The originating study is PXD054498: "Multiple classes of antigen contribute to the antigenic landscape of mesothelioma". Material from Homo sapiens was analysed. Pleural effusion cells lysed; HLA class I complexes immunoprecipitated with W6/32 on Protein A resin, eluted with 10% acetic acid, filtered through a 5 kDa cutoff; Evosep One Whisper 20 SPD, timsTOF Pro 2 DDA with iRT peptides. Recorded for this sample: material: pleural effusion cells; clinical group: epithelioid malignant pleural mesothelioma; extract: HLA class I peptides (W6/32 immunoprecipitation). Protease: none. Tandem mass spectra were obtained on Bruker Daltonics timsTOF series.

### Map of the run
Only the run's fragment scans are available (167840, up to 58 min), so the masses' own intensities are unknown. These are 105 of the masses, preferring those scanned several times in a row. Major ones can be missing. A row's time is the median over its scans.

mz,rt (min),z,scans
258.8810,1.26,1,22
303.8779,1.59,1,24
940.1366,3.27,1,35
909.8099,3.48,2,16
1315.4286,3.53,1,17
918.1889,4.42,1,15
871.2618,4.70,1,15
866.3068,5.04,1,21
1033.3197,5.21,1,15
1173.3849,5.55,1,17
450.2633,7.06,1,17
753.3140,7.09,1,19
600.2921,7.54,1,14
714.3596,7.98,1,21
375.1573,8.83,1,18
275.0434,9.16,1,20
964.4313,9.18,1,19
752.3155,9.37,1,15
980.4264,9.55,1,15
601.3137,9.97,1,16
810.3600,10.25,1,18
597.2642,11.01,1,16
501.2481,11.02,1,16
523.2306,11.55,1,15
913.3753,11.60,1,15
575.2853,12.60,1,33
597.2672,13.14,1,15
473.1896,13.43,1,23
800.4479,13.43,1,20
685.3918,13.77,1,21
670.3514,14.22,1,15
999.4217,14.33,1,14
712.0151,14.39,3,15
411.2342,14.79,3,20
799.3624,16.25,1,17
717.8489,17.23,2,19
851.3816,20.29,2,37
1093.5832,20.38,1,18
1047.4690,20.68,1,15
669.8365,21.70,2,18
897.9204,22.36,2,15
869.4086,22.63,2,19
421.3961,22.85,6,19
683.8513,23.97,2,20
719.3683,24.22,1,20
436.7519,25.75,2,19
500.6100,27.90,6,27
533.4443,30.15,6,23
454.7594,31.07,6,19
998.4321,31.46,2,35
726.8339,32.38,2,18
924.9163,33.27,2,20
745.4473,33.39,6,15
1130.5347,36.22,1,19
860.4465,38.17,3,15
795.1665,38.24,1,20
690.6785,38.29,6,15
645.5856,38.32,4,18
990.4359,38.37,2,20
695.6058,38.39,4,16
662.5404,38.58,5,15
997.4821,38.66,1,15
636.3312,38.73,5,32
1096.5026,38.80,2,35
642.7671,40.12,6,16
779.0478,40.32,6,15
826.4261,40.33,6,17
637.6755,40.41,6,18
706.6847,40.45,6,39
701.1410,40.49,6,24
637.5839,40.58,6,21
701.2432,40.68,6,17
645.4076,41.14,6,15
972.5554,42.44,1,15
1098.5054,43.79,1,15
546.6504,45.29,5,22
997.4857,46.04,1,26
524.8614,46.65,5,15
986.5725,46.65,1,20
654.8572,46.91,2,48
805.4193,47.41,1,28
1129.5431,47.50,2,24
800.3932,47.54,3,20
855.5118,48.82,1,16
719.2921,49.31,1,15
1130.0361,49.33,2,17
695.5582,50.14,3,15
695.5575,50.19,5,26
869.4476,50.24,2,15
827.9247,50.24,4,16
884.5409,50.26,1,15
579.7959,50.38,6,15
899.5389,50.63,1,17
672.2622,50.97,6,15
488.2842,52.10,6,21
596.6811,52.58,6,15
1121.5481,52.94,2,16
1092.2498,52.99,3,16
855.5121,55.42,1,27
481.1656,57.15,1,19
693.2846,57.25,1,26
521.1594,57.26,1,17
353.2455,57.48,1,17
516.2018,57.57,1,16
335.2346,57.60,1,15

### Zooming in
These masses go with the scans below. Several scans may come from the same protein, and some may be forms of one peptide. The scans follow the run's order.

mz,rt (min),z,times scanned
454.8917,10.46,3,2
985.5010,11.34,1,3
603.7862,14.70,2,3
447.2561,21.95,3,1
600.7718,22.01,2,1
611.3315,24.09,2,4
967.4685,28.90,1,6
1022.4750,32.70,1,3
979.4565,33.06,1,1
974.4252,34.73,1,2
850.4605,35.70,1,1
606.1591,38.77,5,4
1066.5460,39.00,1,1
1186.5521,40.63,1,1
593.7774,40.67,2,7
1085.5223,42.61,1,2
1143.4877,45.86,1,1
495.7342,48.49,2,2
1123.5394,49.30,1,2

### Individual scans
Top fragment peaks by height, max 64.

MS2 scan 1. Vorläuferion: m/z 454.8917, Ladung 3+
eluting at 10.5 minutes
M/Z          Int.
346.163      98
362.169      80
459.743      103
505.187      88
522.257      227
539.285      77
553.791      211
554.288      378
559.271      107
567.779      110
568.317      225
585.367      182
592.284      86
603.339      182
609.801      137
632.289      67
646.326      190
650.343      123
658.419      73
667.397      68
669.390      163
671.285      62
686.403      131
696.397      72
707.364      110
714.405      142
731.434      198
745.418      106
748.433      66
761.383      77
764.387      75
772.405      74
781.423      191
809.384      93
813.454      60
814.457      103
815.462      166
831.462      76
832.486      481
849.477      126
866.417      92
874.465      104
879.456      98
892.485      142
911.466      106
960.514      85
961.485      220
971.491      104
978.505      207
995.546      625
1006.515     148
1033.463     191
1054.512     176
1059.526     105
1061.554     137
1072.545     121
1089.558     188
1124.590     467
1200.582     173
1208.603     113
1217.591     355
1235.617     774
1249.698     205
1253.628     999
Likeliest peptide: EVTDHNLHELR
Confidence: very likely
Could also be: none close
Assignments: {"554.288": "y4+", "667.397": "y5+", "781.423": "y6+", "459.743": "y7++", "567.779": "y9++", "809.384": "b7+", "650.343": "y5-NH3+", "764.387": "y6-NH3+", "559.271": "y9-NH3++"}

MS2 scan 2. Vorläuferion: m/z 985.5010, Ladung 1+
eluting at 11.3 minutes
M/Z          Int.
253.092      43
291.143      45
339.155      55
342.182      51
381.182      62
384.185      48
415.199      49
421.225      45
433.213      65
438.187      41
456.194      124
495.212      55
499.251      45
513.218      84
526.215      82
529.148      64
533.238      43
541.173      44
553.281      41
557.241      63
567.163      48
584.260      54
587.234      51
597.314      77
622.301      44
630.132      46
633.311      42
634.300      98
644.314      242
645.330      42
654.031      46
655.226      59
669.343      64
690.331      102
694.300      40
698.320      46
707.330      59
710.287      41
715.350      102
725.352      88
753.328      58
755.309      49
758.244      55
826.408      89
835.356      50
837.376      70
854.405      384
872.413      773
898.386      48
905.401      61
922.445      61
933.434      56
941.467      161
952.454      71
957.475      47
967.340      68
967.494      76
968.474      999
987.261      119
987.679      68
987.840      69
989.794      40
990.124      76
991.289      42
Likeliest peptide: NRAPNTAEL
Confidence: near certain
Could also be: none close
Assignments: {"433.213": "y4+", "644.314": "y6+", "715.350": "y7+", "342.182": "b3+", "553.281": "b5+", "725.352": "b7+", "854.405": "b8+", "415.199": "y4-H2O+", "698.320": "y7-NH3+", "421.225": "b4-H2O+", "707.330": "b7-H2O+", "837.376": "b8-NH3+", "826.408": "a8+", "967.494": "parent-H2O+", "968.474": "parent-NH3+", "384.185": "int(APNT)", "513.218": "int(PNTAE)"}

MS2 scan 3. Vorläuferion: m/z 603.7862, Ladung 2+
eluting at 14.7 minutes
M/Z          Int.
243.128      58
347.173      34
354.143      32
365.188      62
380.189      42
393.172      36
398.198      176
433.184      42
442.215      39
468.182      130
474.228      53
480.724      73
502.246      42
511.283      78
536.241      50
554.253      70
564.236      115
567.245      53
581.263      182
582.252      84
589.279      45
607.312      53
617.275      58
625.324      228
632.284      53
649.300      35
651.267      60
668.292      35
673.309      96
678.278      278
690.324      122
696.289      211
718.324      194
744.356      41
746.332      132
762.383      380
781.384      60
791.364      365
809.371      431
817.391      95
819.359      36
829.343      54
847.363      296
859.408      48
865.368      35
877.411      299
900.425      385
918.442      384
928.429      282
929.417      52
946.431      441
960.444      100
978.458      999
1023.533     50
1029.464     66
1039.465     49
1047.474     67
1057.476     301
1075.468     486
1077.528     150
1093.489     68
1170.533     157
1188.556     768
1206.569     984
Compared with scan 1, the neutral mass is about 156.10 Da lighter. Recurring here: that scan's b7+. Shifted by that mass: scan 1's y4+ to 398.198 (y3+ here), y6+ to 625.324 (y5+ here).
Likeliest peptide: EVTDHNLHEL
Confidence: near certain
Could also be: none close
Assignments: {"398.198": "y3+", "511.283": "y4+", "625.324": "y5+", "762.383": "y6+", "877.411": "y7+", "978.458": "y8+", "1077.528": "y9+", "582.252": "b5+", "696.289": "b6+", "809.371": "b7+", "946.431": "b8+", "1075.468": "b9+", "243.128": "y2-H2O+", "380.189": "y3-H2O+", "607.312": "y5-H2O+", "859.408": "y7-H2O+", "960.444": "y8-H2O+", "480.724": "y8-H2O++", "564.236": "b5-H2O+", "678.278": "b6-H2O+", "791.364": "b7-H2O+", "928.429": "b8-H2O+", "554.253": "a5+", "668.292": "a6+", "781.384": "a7+", "918.442": "a8+", "1047.474": "a9+", "1206.569": "parent+", "354.143": "int(TDH)", "365.188": "int(HNL)", "468.182": "int(TDHN)", "502.246": "int(HNLH)", "929.417": "b8-H2O+ isotope"}

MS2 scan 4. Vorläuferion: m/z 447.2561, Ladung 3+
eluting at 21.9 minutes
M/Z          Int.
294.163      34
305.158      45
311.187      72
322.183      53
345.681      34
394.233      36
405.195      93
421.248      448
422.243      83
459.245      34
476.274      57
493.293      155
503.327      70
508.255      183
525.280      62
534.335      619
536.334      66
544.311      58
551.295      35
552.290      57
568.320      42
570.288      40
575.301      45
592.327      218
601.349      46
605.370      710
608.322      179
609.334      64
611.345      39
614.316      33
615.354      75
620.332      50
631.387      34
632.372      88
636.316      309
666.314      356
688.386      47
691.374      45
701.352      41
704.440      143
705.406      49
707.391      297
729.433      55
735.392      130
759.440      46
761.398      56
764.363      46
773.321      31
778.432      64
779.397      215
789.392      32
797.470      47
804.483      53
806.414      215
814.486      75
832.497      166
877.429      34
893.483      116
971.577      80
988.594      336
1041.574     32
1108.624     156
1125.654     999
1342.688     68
Likeliest peptide: DVHRQVAIVFR
Confidence: near certain
Could also be: none close
Assignments: {"322.183": "y2+", "421.248": "y3+", "534.335": "y4+", "605.370": "y5+", "704.440": "y6+", "832.497": "y7+", "988.594": "y8+", "1125.654": "y9+", "508.255": "b4+", "636.316": "b5+", "735.392": "b6+", "806.414": "b7+", "305.158": "y2-NH3+", "971.577": "y8-NH3+", "1108.624": "y9-NH3+", "789.392": "b7-NH3+", "608.322": "a5+", "707.391": "a6+", "778.432": "a7+", "294.163": "int(HR)", "609.334": "a5+ isotope"}

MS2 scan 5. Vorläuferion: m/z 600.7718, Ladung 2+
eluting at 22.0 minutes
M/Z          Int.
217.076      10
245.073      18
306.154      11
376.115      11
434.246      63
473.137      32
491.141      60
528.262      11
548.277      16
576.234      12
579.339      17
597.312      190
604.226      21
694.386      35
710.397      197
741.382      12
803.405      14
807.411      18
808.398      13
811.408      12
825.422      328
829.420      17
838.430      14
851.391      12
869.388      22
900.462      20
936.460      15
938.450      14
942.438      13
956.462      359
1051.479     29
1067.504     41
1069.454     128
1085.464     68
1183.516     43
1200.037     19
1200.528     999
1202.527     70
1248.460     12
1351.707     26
Likeliest peptide: DEMDLYKRM
Confidence: near certain
Could also be: none close
Assignments: {"306.154": "y2+", "434.246": "y3+", "597.312": "y4+", "710.397": "y5+", "825.422": "y6+", "956.462": "y7+", "245.073": "b2+", "376.115": "b3+", "491.141": "b4+", "604.226": "b5+", "1051.479": "b8+", "807.411": "y6-H2O+", "808.398": "y6-NH3+", "938.450": "y7-H2O+", "576.234": "a5+", "1200.528": "parent+"}

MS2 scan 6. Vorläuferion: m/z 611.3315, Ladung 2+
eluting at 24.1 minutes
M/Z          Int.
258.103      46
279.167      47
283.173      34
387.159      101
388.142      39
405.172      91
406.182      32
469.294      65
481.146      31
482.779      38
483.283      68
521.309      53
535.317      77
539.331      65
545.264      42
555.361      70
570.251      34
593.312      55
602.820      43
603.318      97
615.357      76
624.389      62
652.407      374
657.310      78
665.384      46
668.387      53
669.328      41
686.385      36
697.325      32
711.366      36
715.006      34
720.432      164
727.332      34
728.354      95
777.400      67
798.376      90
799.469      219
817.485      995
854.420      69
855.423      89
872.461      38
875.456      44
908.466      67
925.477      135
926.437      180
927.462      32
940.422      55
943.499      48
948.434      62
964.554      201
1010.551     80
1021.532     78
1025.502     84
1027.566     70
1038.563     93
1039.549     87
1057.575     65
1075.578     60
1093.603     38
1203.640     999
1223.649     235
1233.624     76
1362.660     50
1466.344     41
Likeliest peptide: QEFPGKGKALF
Confidence: near certain
Could also be: none close
Assignments: {"279.167": "y2+", "535.317": "y5+", "720.432": "y7+", "817.485": "y8+", "964.554": "y9+", "482.779": "y9++", "1093.603": "y10+", "258.103": "b2+", "405.172": "b3+", "872.461": "b8+", "943.499": "b9+", "1075.578": "y10-H2O+", "387.159": "b3-H2O+", "388.142": "b3-NH3+", "669.328": "b6-H2O+", "727.332": "b7-NH3+", "855.423": "b8-NH3+", "925.477": "b9-H2O+", "1038.563": "b10-H2O+", "1039.549": "b10-NH3+", "602.820": "parent-NH3++", "283.173": "int(PGK)", "539.331": "int(PGKGKA)", "406.182": "b3+ isotope"}

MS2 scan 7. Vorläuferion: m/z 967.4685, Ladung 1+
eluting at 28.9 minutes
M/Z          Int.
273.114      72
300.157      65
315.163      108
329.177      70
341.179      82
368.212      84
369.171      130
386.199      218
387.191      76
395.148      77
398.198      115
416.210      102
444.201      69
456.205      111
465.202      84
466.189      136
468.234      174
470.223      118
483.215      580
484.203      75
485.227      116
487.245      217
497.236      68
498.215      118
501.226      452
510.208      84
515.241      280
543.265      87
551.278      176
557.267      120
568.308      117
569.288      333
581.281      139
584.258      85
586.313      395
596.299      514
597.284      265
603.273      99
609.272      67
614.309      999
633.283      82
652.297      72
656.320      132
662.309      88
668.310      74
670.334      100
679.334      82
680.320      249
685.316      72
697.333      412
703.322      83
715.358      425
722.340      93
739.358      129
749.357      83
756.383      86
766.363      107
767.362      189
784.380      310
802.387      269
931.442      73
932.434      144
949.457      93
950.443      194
Likeliest peptide: EVASNITSF
Confidence: near certain
Could also be: none close
Assignments: {"581.281": "y5+", "668.310": "y6+", "739.358": "y7+", "300.157": "b3+", "387.191": "b4+", "501.226": "b5+", "614.309": "b6+", "715.358": "b7+", "802.387": "b8+", "722.340": "y7-NH3+", "369.171": "b4-H2O+", "483.215": "b5-H2O+", "484.203": "b5-NH3+", "596.299": "b6-H2O+", "597.284": "b6-NH3+", "697.333": "b7-H2O+", "784.380": "b8-H2O+", "586.313": "a6+", "949.457": "parent-H2O+", "950.443": "parent-NH3+", "273.114": "int(ASN)", "315.163": "int(SNI)", "329.177": "int(NIT)", "386.199": "int(ASNI)", "416.210": "int(SNIT)"}

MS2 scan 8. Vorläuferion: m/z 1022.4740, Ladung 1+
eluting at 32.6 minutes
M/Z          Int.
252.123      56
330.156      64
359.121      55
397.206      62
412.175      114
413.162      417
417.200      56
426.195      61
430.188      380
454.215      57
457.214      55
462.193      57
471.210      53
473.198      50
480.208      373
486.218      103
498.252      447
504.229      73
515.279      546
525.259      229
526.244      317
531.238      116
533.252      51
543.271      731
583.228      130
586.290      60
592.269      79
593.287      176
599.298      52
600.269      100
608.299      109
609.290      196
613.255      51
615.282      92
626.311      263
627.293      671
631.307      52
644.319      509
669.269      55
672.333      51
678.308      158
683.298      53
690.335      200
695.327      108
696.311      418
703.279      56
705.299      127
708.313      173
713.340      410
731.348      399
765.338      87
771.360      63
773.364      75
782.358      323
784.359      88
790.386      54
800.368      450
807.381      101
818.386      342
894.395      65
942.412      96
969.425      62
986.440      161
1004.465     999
Likeliest peptide: QSVDITSSW
Confidence: near certain
Could also be: none close
Assignments: {"480.208": "y4+", "593.287": "y5+", "708.313": "y6+", "807.381": "y7+", "430.188": "b4+", "543.271": "b5+", "644.319": "b6+", "731.348": "b7+", "818.386": "b8+", "462.193": "y4-H2O+", "412.175": "b4-H2O+", "413.162": "b4-NH3+", "525.259": "b5-H2O+", "526.244": "b5-NH3+", "626.311": "b6-H2O+", "627.293": "b6-NH3+", "713.340": "b7-H2O+", "800.368": "b8-H2O+", "515.279": "a5+", "790.386": "a8+", "1004.465": "parent-H2O+", "417.200": "int(DITS)"}

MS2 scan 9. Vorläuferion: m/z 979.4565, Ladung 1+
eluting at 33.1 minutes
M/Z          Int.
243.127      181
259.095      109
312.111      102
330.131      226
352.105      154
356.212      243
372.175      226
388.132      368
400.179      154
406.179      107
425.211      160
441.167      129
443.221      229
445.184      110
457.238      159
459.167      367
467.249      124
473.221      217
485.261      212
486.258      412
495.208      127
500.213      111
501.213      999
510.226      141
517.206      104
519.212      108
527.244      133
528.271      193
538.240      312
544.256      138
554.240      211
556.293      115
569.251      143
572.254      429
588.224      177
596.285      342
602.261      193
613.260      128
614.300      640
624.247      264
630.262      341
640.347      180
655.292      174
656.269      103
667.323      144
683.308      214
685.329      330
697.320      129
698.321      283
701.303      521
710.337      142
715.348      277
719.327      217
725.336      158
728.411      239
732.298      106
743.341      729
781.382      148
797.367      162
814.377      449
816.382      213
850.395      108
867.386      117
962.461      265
Likeliest peptide: EIIEEEAF
Confidence: near certain
Could also be: none close
Assignments: {"495.208": "y4+", "624.247": "y5+", "850.395": "y7+", "243.127": "b2+", "356.212": "b3+", "485.261": "b4+", "614.300": "b5+", "743.341": "b6+", "814.377": "b7+", "719.327": "y6-H2O+", "467.249": "b4-H2O+", "596.285": "b5-H2O+", "725.336": "b6-H2O+", "715.348": "a6+", "962.461": "parent-NH3+", "330.131": "int(EEA)", "372.175": "int(IEE)", "388.132": "int(EEE)", "459.167": "int(EEEA)", "501.213": "int(IEEE)"}

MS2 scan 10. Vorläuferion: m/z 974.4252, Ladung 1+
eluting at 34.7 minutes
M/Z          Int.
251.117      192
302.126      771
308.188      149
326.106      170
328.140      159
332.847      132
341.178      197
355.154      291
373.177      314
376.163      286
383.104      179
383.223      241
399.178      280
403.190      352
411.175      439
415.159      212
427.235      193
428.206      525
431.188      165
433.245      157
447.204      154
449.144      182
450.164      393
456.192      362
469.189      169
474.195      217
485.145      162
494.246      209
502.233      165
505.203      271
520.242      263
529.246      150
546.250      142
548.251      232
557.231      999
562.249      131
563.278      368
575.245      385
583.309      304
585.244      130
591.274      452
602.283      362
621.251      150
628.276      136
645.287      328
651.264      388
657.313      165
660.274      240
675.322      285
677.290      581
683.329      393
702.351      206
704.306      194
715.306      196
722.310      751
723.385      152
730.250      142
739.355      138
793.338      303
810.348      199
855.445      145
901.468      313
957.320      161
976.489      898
Likeliest peptide: TEAAMAFAY
Confidence: near certain
Could also be: none close
Assignments: {"602.283": "y5+", "302.126": "b3+", "373.177": "b4+", "575.245": "b6+", "722.310": "b7+", "793.338": "b8+", "355.154": "b4-H2O+", "557.231": "b6-H2O+", "704.306": "b7-H2O+"}

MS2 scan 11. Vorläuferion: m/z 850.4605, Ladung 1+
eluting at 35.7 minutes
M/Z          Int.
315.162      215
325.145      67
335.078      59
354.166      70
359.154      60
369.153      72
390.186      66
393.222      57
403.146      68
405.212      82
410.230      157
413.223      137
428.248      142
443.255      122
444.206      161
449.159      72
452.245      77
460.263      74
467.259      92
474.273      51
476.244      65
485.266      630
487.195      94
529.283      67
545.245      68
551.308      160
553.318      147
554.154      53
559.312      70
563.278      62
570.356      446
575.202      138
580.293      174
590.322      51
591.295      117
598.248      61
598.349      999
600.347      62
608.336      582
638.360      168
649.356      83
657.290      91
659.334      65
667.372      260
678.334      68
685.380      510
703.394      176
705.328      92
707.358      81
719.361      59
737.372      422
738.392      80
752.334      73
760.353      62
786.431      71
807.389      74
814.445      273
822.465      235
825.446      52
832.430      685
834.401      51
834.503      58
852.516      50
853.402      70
Likeliest peptide: LEGKGLSF
Confidence: near certain
Could also be: none close
Assignments: {"551.308": "y5+", "608.336": "y6+", "737.372": "y7+", "428.248": "b4+", "485.266": "b5+", "598.349": "b6+", "685.380": "b7+", "405.212": "y4-H2O+", "590.322": "y6-H2O+", "591.295": "y6-NH3+", "719.361": "y7-H2O+", "410.230": "b4-H2O+", "467.259": "b5-H2O+", "667.372": "b7-H2O+", "570.356": "a6+", "832.430": "parent-H2O+", "315.162": "int(EGK)"}

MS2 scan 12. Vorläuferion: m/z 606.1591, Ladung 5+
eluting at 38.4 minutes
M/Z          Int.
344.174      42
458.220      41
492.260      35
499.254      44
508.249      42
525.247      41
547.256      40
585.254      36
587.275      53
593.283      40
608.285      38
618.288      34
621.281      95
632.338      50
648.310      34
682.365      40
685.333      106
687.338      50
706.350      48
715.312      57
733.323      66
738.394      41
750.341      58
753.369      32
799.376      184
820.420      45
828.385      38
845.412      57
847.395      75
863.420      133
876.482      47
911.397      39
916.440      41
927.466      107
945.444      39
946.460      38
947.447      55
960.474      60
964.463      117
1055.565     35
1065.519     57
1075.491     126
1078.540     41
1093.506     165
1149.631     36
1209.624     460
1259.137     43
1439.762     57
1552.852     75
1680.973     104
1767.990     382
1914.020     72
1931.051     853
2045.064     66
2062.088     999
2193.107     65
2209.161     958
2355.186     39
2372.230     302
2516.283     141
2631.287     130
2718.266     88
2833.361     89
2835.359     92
Likeliest peptide: not identified

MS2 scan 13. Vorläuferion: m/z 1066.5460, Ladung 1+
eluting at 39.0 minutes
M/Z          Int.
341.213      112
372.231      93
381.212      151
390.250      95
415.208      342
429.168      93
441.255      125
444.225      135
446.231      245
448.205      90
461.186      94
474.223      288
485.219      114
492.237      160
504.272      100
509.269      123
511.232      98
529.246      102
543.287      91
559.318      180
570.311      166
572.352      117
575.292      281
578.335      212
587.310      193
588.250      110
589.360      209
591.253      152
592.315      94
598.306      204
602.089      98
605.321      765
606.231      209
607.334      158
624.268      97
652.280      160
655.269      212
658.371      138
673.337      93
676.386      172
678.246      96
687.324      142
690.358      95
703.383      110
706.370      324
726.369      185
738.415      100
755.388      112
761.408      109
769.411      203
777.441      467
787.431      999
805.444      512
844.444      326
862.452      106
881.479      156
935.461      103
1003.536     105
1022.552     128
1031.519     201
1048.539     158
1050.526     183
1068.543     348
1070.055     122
Likeliest peptide: ESKFITVGW
Confidence: very likely
Could also be: none close
Assignments: {"492.237": "b4+", "605.321": "b5+", "706.370": "b6+", "805.444": "b7+", "862.452": "b8+", "444.225": "y4-H2O+", "474.223": "b4-H2O+", "587.310": "b5-H2O+", "787.431": "b7-H2O+", "844.444": "b8-H2O+", "777.441": "a7+", "1048.539": "parent-H2O+"}

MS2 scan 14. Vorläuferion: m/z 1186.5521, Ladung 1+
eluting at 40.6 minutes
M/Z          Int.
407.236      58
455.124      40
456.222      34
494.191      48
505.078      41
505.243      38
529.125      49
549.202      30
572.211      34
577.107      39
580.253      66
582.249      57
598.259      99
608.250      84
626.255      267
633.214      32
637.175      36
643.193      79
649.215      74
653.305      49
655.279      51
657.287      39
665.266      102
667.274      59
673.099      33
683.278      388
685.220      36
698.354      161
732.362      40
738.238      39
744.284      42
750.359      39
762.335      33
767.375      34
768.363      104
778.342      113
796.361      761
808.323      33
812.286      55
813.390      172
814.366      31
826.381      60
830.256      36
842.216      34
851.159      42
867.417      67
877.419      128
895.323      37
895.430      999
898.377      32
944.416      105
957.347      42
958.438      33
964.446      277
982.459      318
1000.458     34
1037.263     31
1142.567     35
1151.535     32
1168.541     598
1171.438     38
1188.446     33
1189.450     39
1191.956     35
Likeliest peptide: ELMDHGIVSW
Confidence: near certain
Could also be: none close
Assignments: {"698.354": "y6+", "813.390": "y7+", "944.416": "y8+", "626.255": "b5+", "683.278": "b6+", "796.361": "b7+", "895.430": "b8+", "982.459": "b9+", "608.250": "b5-H2O+", "665.266": "b6-H2O+", "778.342": "b7-H2O+", "877.419": "b8-H2O+", "964.446": "b9-H2O+", "598.259": "a5+", "655.279": "a6+", "768.363": "a7+", "1168.541": "parent-H2O+", "407.236": "int(HGIV)"}

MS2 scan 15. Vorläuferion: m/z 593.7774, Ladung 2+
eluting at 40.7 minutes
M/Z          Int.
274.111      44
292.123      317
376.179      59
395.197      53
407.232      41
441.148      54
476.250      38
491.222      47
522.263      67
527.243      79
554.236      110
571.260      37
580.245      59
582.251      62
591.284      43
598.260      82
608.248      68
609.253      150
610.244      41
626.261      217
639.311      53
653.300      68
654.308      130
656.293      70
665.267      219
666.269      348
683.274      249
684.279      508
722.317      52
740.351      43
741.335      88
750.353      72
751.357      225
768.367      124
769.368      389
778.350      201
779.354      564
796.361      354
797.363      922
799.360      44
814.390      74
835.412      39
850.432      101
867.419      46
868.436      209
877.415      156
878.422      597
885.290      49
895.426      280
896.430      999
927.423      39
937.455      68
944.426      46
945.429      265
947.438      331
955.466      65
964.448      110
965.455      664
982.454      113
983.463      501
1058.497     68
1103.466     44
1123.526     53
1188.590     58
Same neutral mass as scan 14, in a different charge state and at about the same time. Recurring here: that scan's b5+, b6+, b7+, b8+, b9+ and y8+.
Likeliest peptide: ELMDHGIVSW
Confidence: near certain
Could also be: none close
Assignments: {"292.123": "y2+", "944.426": "y8+", "626.261": "b5+", "683.274": "b6+", "796.361": "b7+", "895.426": "b8+", "982.454": "b9+", "274.111": "y2-H2O+", "608.248": "b5-H2O+", "665.267": "b6-H2O+", "778.350": "b7-H2O+", "877.415": "b8-H2O+", "964.448": "b9-H2O+", "598.260": "a5+", "768.367": "a7+", "867.419": "a8+", "407.232": "int(HGIV)", "441.148": "int(MDHG)"}

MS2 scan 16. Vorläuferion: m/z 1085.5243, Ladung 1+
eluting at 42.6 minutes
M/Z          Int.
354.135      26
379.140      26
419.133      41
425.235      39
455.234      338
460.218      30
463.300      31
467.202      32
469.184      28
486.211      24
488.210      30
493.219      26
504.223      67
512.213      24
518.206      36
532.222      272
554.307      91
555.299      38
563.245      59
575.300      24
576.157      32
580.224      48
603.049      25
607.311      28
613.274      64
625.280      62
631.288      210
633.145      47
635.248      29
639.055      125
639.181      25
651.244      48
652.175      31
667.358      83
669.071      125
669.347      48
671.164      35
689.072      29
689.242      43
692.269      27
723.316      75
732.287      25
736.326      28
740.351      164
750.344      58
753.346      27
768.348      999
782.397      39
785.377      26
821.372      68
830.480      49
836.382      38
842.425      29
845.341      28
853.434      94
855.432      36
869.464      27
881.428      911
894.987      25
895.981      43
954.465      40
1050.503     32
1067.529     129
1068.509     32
Likeliest peptide: DTSDIVHIW
Confidence: near certain
Could also be: none close
Assignments: {"455.234": "y3+", "554.307": "y4+", "782.397": "y6+", "869.464": "y7+", "419.133": "b4+", "532.222": "b5+", "631.288": "b6+", "768.348": "b7+", "881.428": "b8+", "613.274": "b6-H2O+", "750.344": "b7-H2O+", "504.223": "a5+", "740.351": "a7+", "853.434": "a8+", "1067.529": "parent-H2O+", "1068.509": "parent-NH3+", "463.300": "int(IVHI)"}

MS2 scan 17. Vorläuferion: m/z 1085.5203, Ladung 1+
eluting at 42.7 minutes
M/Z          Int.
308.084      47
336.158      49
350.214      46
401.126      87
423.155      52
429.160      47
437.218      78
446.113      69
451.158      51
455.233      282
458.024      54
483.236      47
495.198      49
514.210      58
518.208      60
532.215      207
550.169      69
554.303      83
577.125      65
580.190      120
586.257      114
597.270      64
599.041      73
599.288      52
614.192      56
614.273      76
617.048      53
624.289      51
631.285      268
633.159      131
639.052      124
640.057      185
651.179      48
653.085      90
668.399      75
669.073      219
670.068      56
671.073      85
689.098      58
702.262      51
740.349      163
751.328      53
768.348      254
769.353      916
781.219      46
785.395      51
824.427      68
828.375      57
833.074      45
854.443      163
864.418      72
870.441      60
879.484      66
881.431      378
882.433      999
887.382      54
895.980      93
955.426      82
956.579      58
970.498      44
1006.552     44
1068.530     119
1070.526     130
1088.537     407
The same precursor as scan 16 and at about the same time. The peaks in common include that scan's b5+, b6+, b7+, b8+, y3+ and y4+.
Likeliest peptide: DTSDIVHIW
Confidence: near certain
Could also be: none close
Assignments: {"455.233": "y3+", "554.303": "y4+", "970.498": "y8+", "532.215": "b5+", "631.285": "b6+", "768.348": "b7+", "881.431": "b8+", "437.218": "y3-H2O+", "401.126": "b4-H2O+", "514.210": "b5-H2O+", "740.349": "a7+", "350.214": "int(IVH)"}

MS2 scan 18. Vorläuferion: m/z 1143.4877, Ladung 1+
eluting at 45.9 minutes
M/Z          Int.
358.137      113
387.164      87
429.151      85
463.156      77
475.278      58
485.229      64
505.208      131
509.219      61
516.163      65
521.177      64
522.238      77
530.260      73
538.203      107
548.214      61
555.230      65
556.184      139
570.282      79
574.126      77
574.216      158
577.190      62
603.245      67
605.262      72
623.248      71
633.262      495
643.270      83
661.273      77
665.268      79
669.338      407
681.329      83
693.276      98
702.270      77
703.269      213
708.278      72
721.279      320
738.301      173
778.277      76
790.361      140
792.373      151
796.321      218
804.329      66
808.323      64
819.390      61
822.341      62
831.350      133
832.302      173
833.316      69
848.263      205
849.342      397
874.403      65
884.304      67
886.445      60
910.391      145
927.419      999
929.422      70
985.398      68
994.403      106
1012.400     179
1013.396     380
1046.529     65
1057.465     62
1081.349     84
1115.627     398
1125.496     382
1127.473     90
Likeliest peptide: SEPMEFQYL
Confidence: near certain
Could also be: none close
Assignments: {"570.282": "y4+", "927.419": "y7+", "574.216": "b5+", "721.279": "b6+", "849.342": "b7+", "1012.400": "b8+", "681.329": "y5-H2O+", "910.391": "y7-NH3+", "703.269": "b6-H2O+", "832.302": "b7-NH3+", "994.403": "b8-H2O+", "693.276": "a6+", "1125.496": "parent-H2O+", "358.137": "int(EPM)", "505.208": "int(PMEF)", "633.262": "int(PMEFQ)", "796.321": "int(PMEFQY)", "833.316": "b7-NH3+ isotope"}

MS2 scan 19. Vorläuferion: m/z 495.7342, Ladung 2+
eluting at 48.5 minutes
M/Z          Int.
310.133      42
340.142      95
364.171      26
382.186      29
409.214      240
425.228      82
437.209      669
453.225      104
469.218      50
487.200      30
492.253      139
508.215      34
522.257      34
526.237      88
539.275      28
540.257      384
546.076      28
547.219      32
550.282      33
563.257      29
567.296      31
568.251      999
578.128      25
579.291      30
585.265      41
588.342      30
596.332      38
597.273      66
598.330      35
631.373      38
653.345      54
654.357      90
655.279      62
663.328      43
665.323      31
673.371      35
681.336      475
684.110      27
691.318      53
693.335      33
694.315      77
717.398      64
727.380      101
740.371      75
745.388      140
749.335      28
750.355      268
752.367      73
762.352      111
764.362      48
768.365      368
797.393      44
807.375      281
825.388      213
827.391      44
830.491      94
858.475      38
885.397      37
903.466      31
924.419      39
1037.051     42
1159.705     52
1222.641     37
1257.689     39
Likeliest peptide: DIAHMISGF
Confidence: near certain
Could also be: none close
Assignments: {"310.133": "y3+", "691.318": "y6+", "762.352": "y7+", "437.209": "b4+", "568.251": "b5+", "681.336": "b6+", "768.365": "b7+", "825.388": "b8+", "663.328": "b6-H2O+", "750.355": "b7-H2O+", "807.375": "b8-H2O+", "409.214": "a4+", "540.257": "a5+", "653.345": "a6+", "740.371": "a7+", "797.393": "a8+", "340.142": "int(AHM)", "382.186": "int(HMI)", "453.225": "int(IAHM)", "469.218": "int(HMIS)"}

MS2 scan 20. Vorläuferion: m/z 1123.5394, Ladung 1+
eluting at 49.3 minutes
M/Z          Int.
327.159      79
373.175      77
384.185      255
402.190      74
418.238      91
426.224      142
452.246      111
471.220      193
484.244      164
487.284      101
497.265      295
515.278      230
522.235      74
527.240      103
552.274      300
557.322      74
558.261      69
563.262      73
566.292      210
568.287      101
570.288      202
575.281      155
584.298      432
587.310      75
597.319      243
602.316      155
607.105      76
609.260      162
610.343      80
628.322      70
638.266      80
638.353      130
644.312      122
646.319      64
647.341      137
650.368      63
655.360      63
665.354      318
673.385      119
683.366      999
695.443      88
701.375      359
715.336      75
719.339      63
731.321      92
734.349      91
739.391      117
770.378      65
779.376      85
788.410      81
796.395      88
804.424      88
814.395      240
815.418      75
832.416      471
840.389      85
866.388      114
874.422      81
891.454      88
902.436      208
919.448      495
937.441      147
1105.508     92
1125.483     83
Likeliest peptide: SVASGISVMSW
Confidence: near certain
Could also be: none close
Assignments: {"522.235": "y4+", "609.260": "y5+", "779.376": "y7+", "866.388": "y8+", "937.441": "y9+", "402.190": "b5+", "515.278": "b6+", "602.316": "b7+", "701.375": "b8+", "832.416": "b9+", "919.448": "b10+", "384.185": "b5-H2O+", "497.265": "b6-H2O+", "584.298": "b7-H2O+", "683.366": "b8-H2O+", "814.395": "b9-H2O+", "487.284": "a6+", "673.385": "a8+", "804.424": "a9+", "891.454": "a10+", "1105.508": "parent-H2O+"}

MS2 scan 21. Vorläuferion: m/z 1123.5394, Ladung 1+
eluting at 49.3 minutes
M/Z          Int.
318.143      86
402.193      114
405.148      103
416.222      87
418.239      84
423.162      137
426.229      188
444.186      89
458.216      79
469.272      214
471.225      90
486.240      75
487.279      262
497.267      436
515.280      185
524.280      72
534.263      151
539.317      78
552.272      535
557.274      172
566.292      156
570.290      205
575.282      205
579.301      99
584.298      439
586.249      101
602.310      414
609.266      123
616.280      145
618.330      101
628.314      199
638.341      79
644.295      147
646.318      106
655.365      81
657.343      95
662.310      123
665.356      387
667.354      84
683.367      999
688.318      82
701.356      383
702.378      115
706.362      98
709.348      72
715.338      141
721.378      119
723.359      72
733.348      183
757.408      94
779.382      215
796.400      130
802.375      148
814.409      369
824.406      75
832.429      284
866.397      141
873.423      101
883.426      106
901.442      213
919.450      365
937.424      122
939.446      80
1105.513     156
Same precursor as scan 20 and at about the same time. Shared peaks include that scan's b6+, b7+, b9+, b10+, y5+, y7+, y8+ and y9+.
Likeliest peptide: SVASGISVMSW
Confidence: near certain
Could also be: none close
Assignments: {"423.162": "y3+", "609.266": "y5+", "779.382": "y7+", "866.397": "y8+", "937.424": "y9+", "402.193": "b5+", "515.280": "b6+", "602.310": "b7+", "701.356": "b8+", "832.429": "b9+", "919.450": "b10+", "497.267": "b6-H2O+", "584.298": "b7-H2O+", "683.367": "b8-H2O+", "814.409": "b9-H2O+", "901.442": "b10-H2O+", "487.279": "a6+", "1105.513": "parent-H2O+", "318.143": "int(SVM)"}

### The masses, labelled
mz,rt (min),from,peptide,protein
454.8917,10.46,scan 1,EVTDHNLHELR,IMP3
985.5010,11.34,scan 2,NRAPNTAEL,RELA (or a close relative)
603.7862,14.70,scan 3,EVTDHNLHEL,IMP3
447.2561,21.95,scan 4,DVHRQVAIVFR,RELA
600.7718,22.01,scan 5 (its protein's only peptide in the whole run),DEMDLYKRM,RAB11FIP4 (rests on one peptide)
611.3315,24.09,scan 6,QEFPGKGKALF,EIF4G2
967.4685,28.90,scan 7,EVASNITSF,ELP1
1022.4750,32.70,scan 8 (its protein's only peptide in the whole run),QSVDITSSW,MAPKAP1 (rests on one peptide)
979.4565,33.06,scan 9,EIIEEEAF,EIF4G2
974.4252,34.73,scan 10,TEAAMAFAY,WDR6
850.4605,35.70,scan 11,LEGKGLSF,EIF4G2
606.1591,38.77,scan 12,not assigned,-
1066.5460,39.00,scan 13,ESKFITVGW,ELP1
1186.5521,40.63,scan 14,ELMDHGIVSW,ELMO1 (or a close relative)
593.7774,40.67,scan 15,ELMDHGIVSW,ELMO1 (or a close relative)
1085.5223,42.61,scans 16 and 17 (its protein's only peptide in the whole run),DTSDIVHIW,CENPU (rests on one peptide)
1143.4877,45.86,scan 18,SEPMEFQYL,RELA
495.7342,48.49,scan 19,DIAHMISGF,PSMB4
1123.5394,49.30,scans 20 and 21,SVASGISVMSW,ELP1

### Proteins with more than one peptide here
- Scans 1 and 3: 2 peptides of U3 small nucleolar ribonucleoprotein protein IMP3 (IMP3, Q9NV31). These scans cover residues 22-32 of its 184 residues.
- Scans 2, 4 and 18: 3 peptides of Transcription factor p65 (RELA, Q04206). These scans cover residues 186-194, 243-253 and 281-289 of its 551 residues. 1 of the peptides could also come from a close relative.
- Scans 6, 9 and 11: 3 peptides of Eukaryotic translation initiation factor 4 gamma 2 (EIF4G2, P78344). These scans cover residues 719-726, 859-866 and 875-885 of its 907 residues.
- Scans 7, 13, 20 and 21: 3 peptides of Elongator complex protein 1 (ELP1, O95163). These scans cover residues 107-117, 155-163 and 636-644 of its 1332 residues.